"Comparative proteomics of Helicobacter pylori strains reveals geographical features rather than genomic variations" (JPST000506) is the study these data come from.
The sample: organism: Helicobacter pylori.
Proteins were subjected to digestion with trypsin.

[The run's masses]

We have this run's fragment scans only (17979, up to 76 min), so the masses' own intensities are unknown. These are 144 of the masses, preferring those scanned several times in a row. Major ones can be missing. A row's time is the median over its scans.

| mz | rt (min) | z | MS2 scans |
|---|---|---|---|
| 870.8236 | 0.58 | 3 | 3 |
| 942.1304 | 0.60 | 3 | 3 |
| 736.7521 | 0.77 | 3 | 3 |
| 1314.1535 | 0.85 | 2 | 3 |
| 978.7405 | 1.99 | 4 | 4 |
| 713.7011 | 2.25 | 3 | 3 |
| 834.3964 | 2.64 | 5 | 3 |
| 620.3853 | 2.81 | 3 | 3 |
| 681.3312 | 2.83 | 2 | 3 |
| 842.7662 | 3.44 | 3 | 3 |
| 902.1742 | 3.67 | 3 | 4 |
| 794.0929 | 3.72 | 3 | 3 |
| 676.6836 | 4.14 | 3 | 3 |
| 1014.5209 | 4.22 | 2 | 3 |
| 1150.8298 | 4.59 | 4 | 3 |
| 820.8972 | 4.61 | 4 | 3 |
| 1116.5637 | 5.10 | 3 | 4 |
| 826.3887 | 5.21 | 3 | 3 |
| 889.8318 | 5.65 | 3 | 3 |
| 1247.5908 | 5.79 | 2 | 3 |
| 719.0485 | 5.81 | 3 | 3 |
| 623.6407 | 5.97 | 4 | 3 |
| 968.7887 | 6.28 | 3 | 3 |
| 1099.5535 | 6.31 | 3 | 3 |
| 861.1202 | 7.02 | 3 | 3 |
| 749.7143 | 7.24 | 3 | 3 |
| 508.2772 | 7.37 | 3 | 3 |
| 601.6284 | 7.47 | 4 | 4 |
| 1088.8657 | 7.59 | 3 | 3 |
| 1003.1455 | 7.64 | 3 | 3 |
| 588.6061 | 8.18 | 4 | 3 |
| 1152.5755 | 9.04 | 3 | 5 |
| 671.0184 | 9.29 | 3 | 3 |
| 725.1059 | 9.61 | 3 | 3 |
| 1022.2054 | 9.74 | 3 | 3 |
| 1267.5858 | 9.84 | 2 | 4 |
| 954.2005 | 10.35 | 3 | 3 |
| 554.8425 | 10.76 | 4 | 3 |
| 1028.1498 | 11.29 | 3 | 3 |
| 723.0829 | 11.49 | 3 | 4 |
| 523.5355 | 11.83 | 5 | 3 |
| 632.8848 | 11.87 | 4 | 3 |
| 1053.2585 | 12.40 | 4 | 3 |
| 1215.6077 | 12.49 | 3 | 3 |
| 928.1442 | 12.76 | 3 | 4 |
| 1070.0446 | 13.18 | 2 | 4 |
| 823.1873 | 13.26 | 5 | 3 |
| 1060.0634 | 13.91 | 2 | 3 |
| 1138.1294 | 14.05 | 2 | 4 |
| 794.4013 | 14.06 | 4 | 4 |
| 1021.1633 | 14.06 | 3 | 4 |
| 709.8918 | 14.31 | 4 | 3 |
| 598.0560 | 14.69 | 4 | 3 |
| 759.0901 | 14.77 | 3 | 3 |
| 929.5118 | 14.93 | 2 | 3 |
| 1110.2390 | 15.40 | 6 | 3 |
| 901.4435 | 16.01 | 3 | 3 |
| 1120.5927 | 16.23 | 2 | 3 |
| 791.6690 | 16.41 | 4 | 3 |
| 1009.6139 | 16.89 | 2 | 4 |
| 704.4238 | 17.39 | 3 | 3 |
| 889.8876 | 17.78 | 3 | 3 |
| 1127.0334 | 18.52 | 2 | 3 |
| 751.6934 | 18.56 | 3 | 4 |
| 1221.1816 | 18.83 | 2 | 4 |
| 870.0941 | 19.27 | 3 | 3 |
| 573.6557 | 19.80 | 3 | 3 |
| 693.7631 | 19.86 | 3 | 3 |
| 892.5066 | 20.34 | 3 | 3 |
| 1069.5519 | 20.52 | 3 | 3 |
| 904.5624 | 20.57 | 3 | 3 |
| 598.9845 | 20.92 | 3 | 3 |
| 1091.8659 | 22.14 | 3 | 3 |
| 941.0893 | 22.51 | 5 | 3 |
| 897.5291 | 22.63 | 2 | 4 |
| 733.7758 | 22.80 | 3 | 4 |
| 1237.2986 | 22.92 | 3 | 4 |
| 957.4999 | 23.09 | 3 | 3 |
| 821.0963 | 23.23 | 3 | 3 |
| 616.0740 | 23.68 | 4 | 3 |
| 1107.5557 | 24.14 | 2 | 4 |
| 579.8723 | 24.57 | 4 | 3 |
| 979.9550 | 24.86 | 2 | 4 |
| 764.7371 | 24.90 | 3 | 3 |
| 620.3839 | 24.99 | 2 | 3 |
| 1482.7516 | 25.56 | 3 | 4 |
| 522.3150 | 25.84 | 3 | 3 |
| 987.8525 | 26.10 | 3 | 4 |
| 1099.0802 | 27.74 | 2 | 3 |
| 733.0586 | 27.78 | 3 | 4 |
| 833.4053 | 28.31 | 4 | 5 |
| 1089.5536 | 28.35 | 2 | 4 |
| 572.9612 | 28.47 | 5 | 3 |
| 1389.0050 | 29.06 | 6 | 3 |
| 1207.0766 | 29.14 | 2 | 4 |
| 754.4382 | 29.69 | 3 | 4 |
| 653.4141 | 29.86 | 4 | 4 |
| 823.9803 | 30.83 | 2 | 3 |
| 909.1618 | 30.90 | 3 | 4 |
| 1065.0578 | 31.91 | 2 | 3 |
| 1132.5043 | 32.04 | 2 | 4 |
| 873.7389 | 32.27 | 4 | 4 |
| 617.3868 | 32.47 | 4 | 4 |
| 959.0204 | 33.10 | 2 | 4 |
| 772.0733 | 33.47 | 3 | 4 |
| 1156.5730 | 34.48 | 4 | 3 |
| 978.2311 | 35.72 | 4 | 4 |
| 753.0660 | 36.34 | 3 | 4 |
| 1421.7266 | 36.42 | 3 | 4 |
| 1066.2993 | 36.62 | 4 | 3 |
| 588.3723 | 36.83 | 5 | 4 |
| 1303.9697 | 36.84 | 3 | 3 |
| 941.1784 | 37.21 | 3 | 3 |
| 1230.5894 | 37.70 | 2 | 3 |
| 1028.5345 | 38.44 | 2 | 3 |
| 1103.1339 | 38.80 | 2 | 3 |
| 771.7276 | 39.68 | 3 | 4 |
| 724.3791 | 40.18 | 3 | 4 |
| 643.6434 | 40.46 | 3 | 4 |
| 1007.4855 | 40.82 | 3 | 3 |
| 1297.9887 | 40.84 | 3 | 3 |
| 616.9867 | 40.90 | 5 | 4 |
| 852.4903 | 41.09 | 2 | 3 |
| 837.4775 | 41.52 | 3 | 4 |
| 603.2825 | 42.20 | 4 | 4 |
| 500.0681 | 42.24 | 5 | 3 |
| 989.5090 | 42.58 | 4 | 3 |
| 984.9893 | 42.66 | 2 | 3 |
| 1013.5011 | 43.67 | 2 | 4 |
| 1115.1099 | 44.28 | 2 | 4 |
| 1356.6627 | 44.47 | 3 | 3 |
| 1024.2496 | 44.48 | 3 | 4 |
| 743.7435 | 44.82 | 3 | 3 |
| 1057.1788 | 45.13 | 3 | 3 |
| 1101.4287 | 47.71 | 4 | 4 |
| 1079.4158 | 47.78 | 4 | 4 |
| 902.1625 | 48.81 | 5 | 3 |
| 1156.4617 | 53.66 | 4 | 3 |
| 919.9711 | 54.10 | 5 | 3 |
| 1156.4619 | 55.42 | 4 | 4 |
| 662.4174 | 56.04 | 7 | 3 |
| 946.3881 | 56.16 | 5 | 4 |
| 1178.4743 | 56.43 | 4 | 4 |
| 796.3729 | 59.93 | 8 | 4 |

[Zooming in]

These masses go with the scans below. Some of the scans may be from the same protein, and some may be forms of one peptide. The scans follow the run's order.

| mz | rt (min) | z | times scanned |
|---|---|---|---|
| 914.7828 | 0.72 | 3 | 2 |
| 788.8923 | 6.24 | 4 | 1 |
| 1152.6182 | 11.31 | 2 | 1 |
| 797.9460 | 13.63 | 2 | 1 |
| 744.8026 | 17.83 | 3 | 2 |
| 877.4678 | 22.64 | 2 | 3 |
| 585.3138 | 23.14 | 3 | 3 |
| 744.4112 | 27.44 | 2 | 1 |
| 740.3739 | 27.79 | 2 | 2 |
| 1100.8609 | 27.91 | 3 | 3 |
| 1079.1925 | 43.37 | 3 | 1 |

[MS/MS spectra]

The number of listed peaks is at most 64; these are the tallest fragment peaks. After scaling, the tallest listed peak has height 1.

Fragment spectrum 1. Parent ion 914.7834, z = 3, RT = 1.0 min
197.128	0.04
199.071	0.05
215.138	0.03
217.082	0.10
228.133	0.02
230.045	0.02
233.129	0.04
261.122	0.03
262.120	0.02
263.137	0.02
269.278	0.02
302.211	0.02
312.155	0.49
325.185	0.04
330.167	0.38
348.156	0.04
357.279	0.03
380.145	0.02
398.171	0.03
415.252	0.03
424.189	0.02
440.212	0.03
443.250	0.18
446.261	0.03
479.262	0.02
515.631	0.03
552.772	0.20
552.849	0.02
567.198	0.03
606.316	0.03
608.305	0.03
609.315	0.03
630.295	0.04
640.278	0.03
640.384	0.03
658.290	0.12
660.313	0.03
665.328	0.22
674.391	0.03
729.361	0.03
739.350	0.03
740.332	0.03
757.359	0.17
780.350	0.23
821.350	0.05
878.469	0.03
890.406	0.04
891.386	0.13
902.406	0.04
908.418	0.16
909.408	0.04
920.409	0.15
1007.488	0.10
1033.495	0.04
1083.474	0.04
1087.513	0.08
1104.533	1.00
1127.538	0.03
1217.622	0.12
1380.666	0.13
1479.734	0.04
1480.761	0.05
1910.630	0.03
ID: DTLIYPYSFYVYLPVQN(deam)GENFAK
Confidence: 99%
Marked peaks: y4 = 479.262; y5 = 608.305; y6 = 665.328; y7 = 780.350; y8 = 908.418; y9 = 1007.488; y10 = 1104.533; y10^2 = 552.772; y11 = 1217.622; y11^2 = 609.315; y12 = 1380.666; y13 = 1479.734; b2 = 217.082; b3 = 330.167; b4 = 443.250; b5 = 606.316; y8-H2O = 890.406; y8-NH3 = 891.386; y10-NH3 = 1087.513; b2-H2O = 199.071; b3-H2O = 312.155; int. PV = 197.128; int. TL = 215.138; int. VQ = 228.133; int. YP-CO = 233.129; int. YP = 261.122; int. NF = 262.120; int. YV = 263.137; int. PVQ = 325.185; int. PYS = 348.156; int. YSF = 398.171; int. YPY = 424.189; int. PVQN(deam) = 440.212; int. PYSFY = 658.290; int. PYSFYV = 757.359

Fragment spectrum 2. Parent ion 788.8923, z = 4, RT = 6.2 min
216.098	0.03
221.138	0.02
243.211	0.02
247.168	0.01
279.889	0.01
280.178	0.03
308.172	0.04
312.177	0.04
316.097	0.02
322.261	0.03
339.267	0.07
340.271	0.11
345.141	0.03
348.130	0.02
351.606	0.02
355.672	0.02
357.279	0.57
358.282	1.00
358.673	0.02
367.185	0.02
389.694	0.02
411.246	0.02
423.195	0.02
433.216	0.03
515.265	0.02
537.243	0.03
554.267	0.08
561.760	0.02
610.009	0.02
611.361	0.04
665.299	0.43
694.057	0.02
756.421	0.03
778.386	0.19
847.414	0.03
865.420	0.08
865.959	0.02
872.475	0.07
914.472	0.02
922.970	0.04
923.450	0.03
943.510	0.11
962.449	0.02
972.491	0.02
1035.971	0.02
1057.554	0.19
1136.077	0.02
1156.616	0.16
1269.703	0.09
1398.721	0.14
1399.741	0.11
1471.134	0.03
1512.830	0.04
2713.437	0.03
ID: (cam)-HIDNQISQESVDSMIEIVNANFSLVHR
Confidence: 65%
Could also be: H(cam)IDNQISQESVDSMIEIVNANFSLVHR (confidence 10%); something else (confidence 25%)
Same sequence; the site is what is uncertain.
Marked peaks (top candidate): y2 = 312.177; y3 = 411.246; y5 = 611.361; y7 = 872.475; y8 = 943.510; y9 = 1057.554; y10 = 1156.616; y11 = 1269.703; y13^2 = 756.421; y16^2 = 922.970; y17^2 = 972.491; b2 = 308.172; b3 = 423.195; b4 = 537.243; b5 = 665.299; b6 = 778.386; b6^2 = 389.694; b7 = 865.420; b7^2 = 433.216; b9^2 = 561.760; b7-H2O = 847.414; a2 = 280.178; int. SQ = 216.098; int. SQE = 345.141

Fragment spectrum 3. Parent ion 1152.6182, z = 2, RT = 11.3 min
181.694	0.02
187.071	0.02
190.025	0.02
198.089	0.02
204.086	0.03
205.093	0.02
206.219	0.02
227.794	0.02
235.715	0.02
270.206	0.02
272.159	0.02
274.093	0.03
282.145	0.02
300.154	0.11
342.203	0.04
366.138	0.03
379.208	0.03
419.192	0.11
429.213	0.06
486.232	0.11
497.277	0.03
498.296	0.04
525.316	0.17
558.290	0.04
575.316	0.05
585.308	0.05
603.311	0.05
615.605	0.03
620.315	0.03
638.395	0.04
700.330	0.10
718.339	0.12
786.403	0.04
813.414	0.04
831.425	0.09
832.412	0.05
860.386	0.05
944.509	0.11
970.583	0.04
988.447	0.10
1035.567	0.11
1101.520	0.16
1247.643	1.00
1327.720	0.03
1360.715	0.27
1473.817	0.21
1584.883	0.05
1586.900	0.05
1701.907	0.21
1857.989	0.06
ID: EGLFGVDILIPDFSYLHQIK
Confidence: 99%
Marked peaks: y4 = 525.316; y5 = 638.395; y8 = 1035.567; y10 = 1247.643; y11 = 1360.715; y12 = 1473.817; y13 = 1586.900; y14 = 1701.907; y16 = 1857.989; b2 = 187.071; b3 = 300.154; b6 = 603.311; b7 = 718.339; b8 = 831.425; b9 = 944.509; b3-H2O = 282.145; b4-H2O = 429.213; b5-H2O = 486.232; b6-H2O = 585.308; b7-H2O = 700.330; b8-H2O = 813.414; a3 = 272.159; a6 = 575.316; int. DIL = 342.203; int. LHQ = 379.208; int. FGVD = 419.192

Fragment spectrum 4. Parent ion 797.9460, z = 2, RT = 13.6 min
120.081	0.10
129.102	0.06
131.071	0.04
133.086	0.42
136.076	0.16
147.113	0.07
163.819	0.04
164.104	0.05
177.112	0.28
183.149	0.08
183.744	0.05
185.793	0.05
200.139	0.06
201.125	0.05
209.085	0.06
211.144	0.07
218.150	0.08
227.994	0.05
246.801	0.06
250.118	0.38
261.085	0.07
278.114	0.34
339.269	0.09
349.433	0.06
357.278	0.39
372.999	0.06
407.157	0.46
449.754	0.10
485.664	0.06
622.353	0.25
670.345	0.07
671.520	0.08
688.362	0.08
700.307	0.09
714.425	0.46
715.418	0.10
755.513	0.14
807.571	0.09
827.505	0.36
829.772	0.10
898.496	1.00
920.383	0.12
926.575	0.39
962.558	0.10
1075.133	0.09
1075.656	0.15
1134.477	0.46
ID: NYEILNLIGYALAK
Confidence: 99%
Marked peaks: y1 = 147.113; y2 = 218.150; y6 = 622.353; y9 = 962.558; y10 = 1075.656; b2 = 278.114; b3 = 407.157; y1-H2O = 129.102; y2-H2O = 200.139; y2-NH3 = 201.125; b2-NH3 = 261.085; a2 = 250.118; immonium Y = 136.076

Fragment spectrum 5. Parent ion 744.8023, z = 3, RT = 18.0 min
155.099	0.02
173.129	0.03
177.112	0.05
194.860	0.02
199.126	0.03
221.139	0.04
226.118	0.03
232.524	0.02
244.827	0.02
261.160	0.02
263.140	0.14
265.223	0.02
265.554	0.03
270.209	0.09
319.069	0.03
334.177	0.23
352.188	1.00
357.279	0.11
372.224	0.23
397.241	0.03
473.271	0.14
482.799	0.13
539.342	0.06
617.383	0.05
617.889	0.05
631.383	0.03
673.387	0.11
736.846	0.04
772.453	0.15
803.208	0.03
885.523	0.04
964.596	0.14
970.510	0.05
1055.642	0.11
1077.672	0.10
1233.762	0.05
ID: INRPLVSLALVGLLVSITPQK isolated at M+1
Confidence: 90%
Marked peaks: y3 = 372.224; y4 = 473.271; y6 = 673.387; y7 = 772.453; y10 = 1055.642; b9 = 964.596; b9^2 = 482.799; b10 = 1077.672; b10^2 = 539.342; b12 = 1233.762; b12^2 = 617.383; int. PLVS = 397.241; b12^2 M+1 = 617.889

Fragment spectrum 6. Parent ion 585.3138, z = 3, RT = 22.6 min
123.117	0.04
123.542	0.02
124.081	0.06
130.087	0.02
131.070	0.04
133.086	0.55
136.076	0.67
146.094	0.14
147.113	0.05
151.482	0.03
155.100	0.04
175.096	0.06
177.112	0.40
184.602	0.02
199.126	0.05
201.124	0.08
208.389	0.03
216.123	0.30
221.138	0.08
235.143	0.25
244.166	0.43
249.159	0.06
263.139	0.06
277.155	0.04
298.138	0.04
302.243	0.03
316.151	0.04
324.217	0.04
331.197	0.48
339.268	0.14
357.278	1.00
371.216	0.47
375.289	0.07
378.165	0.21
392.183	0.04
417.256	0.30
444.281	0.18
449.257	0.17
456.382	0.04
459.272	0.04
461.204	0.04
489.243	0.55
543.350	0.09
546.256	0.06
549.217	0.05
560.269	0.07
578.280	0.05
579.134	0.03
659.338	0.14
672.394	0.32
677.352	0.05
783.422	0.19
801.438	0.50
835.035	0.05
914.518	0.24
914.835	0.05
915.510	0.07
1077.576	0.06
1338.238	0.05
ID: VYDLSVYIEEVLSPK
Confidence: 99%
Marked peaks: y1 = 147.113; y2 = 244.166; y3 = 331.197; y4 = 444.281; y5 = 543.350; y6 = 672.394; y7 = 801.438; y8 = 914.518; y9 = 1077.576; b2 = 263.139; b3 = 378.165; b5 = 578.280; b6 = 677.352; y1-NH3 = 130.087; y7-H2O = 783.422; y8-NH3^2 = 449.257; b5-H2O = 560.269; b6-H2O = 659.338; a2 = 235.143; int. LS = 201.124; int. YI-CO = 249.159; int. YI = 277.155; int. DLS-H2O = 298.138; int. DLS = 316.151; int. YDL = 392.183; immonium Y = 136.076

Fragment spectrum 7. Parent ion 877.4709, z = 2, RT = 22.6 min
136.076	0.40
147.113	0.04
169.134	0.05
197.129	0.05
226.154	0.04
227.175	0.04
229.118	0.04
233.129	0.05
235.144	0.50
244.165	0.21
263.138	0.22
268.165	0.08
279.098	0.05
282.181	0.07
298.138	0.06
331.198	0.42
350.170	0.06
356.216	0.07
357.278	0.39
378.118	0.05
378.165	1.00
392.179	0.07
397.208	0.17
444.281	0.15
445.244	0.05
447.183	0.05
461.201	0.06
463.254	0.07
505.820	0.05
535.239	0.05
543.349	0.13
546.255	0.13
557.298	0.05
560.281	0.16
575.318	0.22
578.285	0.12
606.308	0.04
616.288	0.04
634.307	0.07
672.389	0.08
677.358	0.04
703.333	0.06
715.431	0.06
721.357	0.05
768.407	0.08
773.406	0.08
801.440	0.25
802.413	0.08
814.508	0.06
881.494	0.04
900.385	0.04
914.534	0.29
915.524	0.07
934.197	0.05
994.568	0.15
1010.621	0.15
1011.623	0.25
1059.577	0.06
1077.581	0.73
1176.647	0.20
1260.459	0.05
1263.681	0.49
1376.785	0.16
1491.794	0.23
Same neutral mass as scan 6, at another charge and at about the same time. The peaks in common include that scan's y1, y2, y3, y4, y5, y6, y7 and y9.
ID: VYDLSVYIEEVLSPK
Confidence: 99%
Marked peaks: y1 = 147.113; y2 = 244.165; y3 = 331.198; y4 = 444.281; y5 = 543.349; y6 = 672.389; y7 = 801.440; y9 = 1077.581; y10 = 1176.647; y11 = 1263.681; y13 = 1491.794; b2 = 263.138; b3 = 378.165; b5 = 578.285; b6 = 677.358; y2-H2O = 226.154; y9-H2O = 1059.577; a2 = 235.144; a3 = 350.170; int. DL = 229.118; int. YD = 279.098; int. YDL = 392.179; int. LSVY = 463.254; int. YIEE = 535.239; immonium Y = 136.076

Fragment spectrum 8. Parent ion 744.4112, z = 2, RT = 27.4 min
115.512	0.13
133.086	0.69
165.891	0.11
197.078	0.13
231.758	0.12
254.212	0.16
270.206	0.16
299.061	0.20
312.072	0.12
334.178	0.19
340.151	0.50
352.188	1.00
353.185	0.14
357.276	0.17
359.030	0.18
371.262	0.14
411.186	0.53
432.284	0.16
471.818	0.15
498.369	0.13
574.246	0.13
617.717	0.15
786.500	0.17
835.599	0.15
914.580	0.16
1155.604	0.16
ID: LN(-nh3)EAYQILQTALK
Confidence: 25%
Could also be: IN(-nh3)EAYQILQTALK (confidence 15%); something else (confidence 60%)
The I/L forms fit the peaks equally well.
Marked peaks (top candidate): y4 = 432.284; y7 = 786.500; y8 = 914.580; b3 = 340.151; b4 = 411.186; b5 = 574.246

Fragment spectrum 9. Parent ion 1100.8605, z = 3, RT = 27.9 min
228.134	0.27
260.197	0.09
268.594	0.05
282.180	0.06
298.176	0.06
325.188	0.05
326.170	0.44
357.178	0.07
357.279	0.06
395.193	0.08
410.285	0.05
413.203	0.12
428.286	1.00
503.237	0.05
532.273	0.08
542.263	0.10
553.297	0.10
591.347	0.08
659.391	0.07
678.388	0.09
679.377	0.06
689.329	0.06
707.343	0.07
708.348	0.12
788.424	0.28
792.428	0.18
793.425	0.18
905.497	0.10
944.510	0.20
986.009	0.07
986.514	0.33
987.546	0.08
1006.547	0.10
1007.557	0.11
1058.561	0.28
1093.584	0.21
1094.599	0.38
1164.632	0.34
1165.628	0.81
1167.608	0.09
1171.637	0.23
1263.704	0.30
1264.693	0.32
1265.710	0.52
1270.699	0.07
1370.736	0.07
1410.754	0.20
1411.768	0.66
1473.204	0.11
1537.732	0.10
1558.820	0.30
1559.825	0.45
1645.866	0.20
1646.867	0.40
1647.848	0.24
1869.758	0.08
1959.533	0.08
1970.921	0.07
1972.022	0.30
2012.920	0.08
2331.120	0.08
ID: NIEC(cam)EDIEEIEAHAYDVVLNGVELGGGSIR
Confidence: 90%
Marked peaks: y7 = 659.391; y8 = 788.424; y10 = 944.510; y11 = 1058.561; y12 = 1171.637; y13 = 1270.699; y16 = 1647.848; b2 = 228.134; b3 = 357.178

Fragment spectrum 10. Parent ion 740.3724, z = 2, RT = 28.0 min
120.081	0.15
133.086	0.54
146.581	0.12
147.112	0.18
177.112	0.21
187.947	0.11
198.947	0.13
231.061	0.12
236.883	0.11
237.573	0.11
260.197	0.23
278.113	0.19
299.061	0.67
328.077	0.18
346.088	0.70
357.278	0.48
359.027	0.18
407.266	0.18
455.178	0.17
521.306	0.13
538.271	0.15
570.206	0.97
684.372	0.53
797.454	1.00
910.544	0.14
ID: (pyro)-QLDDDIIYNFLK
Confidence: 99%
Marked peaks: y1 = 147.112; y2 = 260.197; y3 = 407.266; y4 = 521.306; y5 = 684.372; y6 = 797.454; y7 = 910.544; b4 = 455.178; b5 = 570.206; int. DD = 231.061; int. YN = 278.113; int. DDD = 346.088; immonium F = 120.081

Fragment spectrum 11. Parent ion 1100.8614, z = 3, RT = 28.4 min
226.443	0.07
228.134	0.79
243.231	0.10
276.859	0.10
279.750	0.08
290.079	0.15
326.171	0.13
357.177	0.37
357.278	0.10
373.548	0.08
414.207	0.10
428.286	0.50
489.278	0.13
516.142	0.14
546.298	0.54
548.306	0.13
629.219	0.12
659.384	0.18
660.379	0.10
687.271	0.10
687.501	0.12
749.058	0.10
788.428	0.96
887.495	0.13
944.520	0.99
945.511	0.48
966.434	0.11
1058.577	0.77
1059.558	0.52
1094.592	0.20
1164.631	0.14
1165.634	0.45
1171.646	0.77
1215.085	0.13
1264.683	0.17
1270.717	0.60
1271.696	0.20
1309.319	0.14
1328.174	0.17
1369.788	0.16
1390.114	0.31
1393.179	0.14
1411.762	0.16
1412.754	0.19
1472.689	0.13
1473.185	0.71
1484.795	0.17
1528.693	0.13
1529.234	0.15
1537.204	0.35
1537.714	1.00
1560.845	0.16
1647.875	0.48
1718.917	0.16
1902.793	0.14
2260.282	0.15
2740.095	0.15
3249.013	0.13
Same precursor as scan 9. Shared peaks include that scan's b3, y7, y8, y10, y11, y12, y13 and y16.
ID: NIEC(cam)EDIEEIEAHAYDVVLNGVELGGGSIR
Confidence: 99%
Marked peaks: y5 = 489.278; y6 = 546.298; y7 = 659.384; y8 = 788.428; y9 = 887.495; y10 = 944.520; y11 = 1058.577; y12 = 1171.646; y13 = 1270.717; y14 = 1369.788; y15 = 1484.795; y16 = 1647.875; y17 = 1718.917; y25^2 = 1328.174; y27^2 = 1472.689; y28^2 = 1537.204; b2 = 228.134; b3 = 357.177; y28-NH3^2 = 1528.693; b5-NH3 = 629.219; int. EC(cam) = 290.079; y28^2 M+1 = 1537.714

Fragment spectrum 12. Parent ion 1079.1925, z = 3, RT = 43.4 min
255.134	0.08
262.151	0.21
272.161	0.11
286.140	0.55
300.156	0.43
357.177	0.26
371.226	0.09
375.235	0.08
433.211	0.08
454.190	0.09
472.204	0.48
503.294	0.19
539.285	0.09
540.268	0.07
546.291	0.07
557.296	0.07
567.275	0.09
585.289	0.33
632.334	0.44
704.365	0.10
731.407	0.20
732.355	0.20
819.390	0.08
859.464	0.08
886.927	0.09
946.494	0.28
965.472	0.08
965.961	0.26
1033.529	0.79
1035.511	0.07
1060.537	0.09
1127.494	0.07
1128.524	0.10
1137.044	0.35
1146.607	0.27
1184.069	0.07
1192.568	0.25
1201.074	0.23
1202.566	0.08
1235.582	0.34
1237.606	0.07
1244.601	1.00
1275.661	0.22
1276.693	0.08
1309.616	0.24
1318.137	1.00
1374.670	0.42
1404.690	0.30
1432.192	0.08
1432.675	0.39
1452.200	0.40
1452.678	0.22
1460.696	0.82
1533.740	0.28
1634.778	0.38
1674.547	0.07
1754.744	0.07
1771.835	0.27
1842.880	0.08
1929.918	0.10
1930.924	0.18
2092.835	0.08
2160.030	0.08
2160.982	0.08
ID: EAIGDLFSQITESAHTEEELSSKVEQLSR isolated at M+2
Confidence: 90%
Marked peaks: y2 = 262.151; y3 = 375.235; y4 = 503.294; y5 = 632.334; y6 = 731.407; y11 = 1275.661; y13 = 1533.740; y15 = 1771.835; y16 = 1842.880; y17 = 1929.918; y17^2 = 965.472; y19 = 2160.030; y20^2 = 1137.044; y21^2 = 1201.074; y22^2 = 1244.601; y23^2 = 1318.137; y24^2 = 1374.670; y25^2 = 1432.192; y26^2 = 1460.696; y28^3 = 1035.511; y20-NH3^2 = 1128.524; y21-NH3^2 = 1192.568; y22-H2O^2 = 1235.582; y23-NH3^2 = 1309.616; y26-NH3^2 = 1452.200; int. IGD = 286.140; int. VEQ = 357.177; y17 M+1 = 1930.924

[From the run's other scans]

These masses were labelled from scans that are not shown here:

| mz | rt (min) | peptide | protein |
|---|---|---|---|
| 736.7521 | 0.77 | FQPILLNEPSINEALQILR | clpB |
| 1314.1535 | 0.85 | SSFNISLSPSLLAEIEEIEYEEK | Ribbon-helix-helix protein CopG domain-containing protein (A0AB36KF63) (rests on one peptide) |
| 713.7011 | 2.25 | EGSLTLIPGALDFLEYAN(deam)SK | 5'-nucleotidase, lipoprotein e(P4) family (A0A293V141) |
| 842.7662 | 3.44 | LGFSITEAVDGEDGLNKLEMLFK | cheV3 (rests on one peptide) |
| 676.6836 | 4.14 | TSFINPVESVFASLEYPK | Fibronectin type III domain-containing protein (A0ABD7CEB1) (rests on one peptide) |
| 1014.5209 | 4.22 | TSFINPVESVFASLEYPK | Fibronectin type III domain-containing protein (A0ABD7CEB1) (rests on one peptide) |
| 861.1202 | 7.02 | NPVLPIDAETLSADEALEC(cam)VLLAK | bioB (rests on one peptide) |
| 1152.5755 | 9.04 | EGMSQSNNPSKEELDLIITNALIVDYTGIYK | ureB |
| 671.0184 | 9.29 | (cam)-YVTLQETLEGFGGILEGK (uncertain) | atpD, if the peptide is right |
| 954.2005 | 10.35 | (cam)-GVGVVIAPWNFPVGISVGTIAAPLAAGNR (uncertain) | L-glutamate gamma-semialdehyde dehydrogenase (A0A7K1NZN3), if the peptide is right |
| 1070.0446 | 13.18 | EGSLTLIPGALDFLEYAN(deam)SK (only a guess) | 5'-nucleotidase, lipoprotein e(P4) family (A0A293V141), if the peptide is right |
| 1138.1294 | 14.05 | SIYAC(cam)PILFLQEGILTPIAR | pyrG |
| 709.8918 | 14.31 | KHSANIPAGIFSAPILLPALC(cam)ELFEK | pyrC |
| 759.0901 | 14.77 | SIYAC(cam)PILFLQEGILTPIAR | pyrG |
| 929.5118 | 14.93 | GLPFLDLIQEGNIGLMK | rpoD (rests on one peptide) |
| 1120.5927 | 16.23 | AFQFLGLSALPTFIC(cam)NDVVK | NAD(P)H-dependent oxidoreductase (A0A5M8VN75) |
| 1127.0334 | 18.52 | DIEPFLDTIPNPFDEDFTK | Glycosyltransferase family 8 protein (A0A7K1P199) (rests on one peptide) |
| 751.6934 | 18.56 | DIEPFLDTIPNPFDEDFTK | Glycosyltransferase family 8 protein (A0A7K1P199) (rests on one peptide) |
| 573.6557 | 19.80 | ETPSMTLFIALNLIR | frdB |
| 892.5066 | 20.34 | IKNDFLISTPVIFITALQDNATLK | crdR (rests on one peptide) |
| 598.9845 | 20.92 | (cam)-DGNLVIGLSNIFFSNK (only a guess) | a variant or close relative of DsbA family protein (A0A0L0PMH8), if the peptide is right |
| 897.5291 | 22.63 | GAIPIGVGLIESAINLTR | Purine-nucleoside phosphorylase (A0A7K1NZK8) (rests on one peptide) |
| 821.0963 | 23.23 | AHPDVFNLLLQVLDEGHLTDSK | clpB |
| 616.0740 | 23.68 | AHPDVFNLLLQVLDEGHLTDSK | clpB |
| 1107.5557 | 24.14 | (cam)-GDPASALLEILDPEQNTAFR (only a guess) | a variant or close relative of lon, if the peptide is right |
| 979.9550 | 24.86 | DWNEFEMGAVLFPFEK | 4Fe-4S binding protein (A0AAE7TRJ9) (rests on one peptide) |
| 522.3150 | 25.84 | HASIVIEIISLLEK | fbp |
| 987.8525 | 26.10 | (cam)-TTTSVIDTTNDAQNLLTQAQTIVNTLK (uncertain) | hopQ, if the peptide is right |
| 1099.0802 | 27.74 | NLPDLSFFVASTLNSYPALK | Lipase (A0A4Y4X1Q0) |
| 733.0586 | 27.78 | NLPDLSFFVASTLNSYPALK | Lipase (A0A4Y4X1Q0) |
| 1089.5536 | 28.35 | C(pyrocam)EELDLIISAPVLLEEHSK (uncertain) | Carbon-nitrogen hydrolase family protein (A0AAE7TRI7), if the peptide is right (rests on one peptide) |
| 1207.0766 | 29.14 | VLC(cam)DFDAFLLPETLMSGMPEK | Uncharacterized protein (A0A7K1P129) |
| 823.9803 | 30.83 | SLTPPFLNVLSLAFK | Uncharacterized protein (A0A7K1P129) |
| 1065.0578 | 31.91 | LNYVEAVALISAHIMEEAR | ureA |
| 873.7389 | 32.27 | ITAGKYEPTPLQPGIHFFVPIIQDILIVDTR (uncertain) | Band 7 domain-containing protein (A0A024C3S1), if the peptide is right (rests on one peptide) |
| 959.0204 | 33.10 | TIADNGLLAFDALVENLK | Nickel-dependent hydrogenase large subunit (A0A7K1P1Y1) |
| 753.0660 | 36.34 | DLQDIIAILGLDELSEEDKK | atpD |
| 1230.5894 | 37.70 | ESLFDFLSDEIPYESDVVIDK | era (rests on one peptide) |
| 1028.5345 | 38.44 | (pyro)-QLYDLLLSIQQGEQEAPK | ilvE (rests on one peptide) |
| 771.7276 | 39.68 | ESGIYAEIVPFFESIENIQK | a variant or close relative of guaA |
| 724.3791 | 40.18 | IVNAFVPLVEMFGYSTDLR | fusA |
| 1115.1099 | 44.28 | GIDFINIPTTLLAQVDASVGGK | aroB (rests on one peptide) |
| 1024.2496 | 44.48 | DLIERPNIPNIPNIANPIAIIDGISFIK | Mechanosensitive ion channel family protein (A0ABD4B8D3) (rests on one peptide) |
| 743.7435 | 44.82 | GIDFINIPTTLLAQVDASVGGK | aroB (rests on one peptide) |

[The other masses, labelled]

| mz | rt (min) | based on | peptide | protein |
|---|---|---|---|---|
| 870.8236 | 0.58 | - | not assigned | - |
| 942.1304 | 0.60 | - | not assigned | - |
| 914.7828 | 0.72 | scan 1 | DTLIYPYSFYVYLPVQN(deam)GENFAK | Succinyldiaminopimelate transaminase (A0AAE7PJJ4) |
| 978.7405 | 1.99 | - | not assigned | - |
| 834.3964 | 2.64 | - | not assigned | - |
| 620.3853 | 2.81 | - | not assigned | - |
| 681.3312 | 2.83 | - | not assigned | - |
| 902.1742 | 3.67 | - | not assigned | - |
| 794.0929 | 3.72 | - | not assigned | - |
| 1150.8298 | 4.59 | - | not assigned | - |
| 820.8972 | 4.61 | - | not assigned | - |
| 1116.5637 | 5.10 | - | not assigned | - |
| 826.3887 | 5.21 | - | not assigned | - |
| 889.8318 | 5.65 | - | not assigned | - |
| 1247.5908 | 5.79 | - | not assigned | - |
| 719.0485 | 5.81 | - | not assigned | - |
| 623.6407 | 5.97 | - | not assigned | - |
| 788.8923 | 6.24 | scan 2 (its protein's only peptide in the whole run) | (cam)-HIDNQISQESVDSMIEIVNANFSLVHR (uncertain) | M3 family oligoendopeptidase (A0A7K1NZH6), if the peptide is right (rests on one peptide) |
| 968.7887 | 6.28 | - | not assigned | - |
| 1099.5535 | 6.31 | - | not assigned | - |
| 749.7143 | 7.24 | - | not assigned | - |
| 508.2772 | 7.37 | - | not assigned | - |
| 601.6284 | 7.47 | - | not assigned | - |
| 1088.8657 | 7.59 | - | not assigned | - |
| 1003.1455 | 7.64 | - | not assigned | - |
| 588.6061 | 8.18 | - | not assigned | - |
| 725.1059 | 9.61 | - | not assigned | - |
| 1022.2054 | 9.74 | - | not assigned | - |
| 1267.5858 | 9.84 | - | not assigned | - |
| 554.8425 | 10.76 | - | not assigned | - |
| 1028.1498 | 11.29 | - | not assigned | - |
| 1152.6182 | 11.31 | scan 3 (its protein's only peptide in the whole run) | EGLFGVDILIPDFSYLHQIK | rnj (rests on one peptide) |
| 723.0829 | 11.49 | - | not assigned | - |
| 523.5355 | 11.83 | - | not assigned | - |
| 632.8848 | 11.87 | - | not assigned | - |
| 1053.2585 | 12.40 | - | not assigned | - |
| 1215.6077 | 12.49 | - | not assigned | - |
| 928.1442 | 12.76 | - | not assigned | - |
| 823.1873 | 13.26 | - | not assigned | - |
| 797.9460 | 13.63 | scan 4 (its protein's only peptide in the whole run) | NYEILNLIGYALAK | Protein NO VEIN C-terminal domain-containing protein (A0AAE5NZV9) (rests on one peptide) |
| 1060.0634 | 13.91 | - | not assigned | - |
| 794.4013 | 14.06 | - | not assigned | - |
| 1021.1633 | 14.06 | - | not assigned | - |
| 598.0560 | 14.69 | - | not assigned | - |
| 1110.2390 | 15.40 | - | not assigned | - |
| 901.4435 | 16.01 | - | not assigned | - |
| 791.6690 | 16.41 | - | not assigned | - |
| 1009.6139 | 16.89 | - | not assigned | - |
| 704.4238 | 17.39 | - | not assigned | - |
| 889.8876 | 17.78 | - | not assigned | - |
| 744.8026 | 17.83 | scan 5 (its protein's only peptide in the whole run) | INRPLVSLALVGLLVSITPQK isolated at M+1 | vacA (rests on one peptide) |
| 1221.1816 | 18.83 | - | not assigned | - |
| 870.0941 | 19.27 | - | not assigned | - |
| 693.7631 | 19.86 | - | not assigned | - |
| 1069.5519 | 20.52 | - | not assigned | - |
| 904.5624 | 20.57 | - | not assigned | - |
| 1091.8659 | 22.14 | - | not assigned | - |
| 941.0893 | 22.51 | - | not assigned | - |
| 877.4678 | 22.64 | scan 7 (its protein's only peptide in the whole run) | VYDLSVYIEEVLSPK | D-lactate dehydrogenase (cytochrome) (A0A4Y4XJH9) (rests on one peptide) |
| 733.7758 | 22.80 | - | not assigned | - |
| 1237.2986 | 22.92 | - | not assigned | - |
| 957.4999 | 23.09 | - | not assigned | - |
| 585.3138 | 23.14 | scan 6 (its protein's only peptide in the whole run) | VYDLSVYIEEVLSPK | D-lactate dehydrogenase (cytochrome) (A0A4Y4XJH9) (rests on one peptide) |
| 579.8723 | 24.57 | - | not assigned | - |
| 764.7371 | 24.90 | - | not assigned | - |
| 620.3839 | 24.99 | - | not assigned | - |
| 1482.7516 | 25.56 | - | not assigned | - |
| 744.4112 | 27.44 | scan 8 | LN(-nh3)EAYQILQTALK (only a guess) | babB, if the peptide is right |
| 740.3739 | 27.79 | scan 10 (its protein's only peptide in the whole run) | (pyro)-QLDDDIIYNFLK | Methyltransferase (A0AAX0RIA6) (rests on one peptide) |
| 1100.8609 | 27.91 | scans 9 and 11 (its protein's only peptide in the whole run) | NIEC(cam)EDIEEIEAHAYDVVLNGVELGGGSIR | aspS (rests on one peptide) |
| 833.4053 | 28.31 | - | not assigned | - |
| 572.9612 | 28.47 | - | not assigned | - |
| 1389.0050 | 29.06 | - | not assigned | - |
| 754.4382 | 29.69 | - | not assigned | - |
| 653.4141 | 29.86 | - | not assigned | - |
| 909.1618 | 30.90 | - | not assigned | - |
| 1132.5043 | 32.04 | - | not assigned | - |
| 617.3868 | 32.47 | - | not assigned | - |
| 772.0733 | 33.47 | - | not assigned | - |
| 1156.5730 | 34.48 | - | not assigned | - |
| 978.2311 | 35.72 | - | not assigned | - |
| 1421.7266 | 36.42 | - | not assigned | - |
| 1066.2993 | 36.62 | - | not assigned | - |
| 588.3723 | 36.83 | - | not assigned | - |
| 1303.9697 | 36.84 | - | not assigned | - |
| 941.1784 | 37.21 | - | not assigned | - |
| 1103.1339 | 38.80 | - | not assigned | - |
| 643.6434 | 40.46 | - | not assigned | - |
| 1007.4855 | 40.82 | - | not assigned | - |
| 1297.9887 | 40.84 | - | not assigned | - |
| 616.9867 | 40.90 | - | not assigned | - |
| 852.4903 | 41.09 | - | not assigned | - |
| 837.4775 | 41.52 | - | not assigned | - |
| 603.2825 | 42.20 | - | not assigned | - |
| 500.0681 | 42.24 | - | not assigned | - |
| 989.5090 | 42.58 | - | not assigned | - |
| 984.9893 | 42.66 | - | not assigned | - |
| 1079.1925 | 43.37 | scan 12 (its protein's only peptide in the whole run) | EAIGDLFSQITESAHTEEELSSKVEQLSR isolated at M+2 | HAMP domain-containing protein (A0AB74KT75) (rests on one peptide) |
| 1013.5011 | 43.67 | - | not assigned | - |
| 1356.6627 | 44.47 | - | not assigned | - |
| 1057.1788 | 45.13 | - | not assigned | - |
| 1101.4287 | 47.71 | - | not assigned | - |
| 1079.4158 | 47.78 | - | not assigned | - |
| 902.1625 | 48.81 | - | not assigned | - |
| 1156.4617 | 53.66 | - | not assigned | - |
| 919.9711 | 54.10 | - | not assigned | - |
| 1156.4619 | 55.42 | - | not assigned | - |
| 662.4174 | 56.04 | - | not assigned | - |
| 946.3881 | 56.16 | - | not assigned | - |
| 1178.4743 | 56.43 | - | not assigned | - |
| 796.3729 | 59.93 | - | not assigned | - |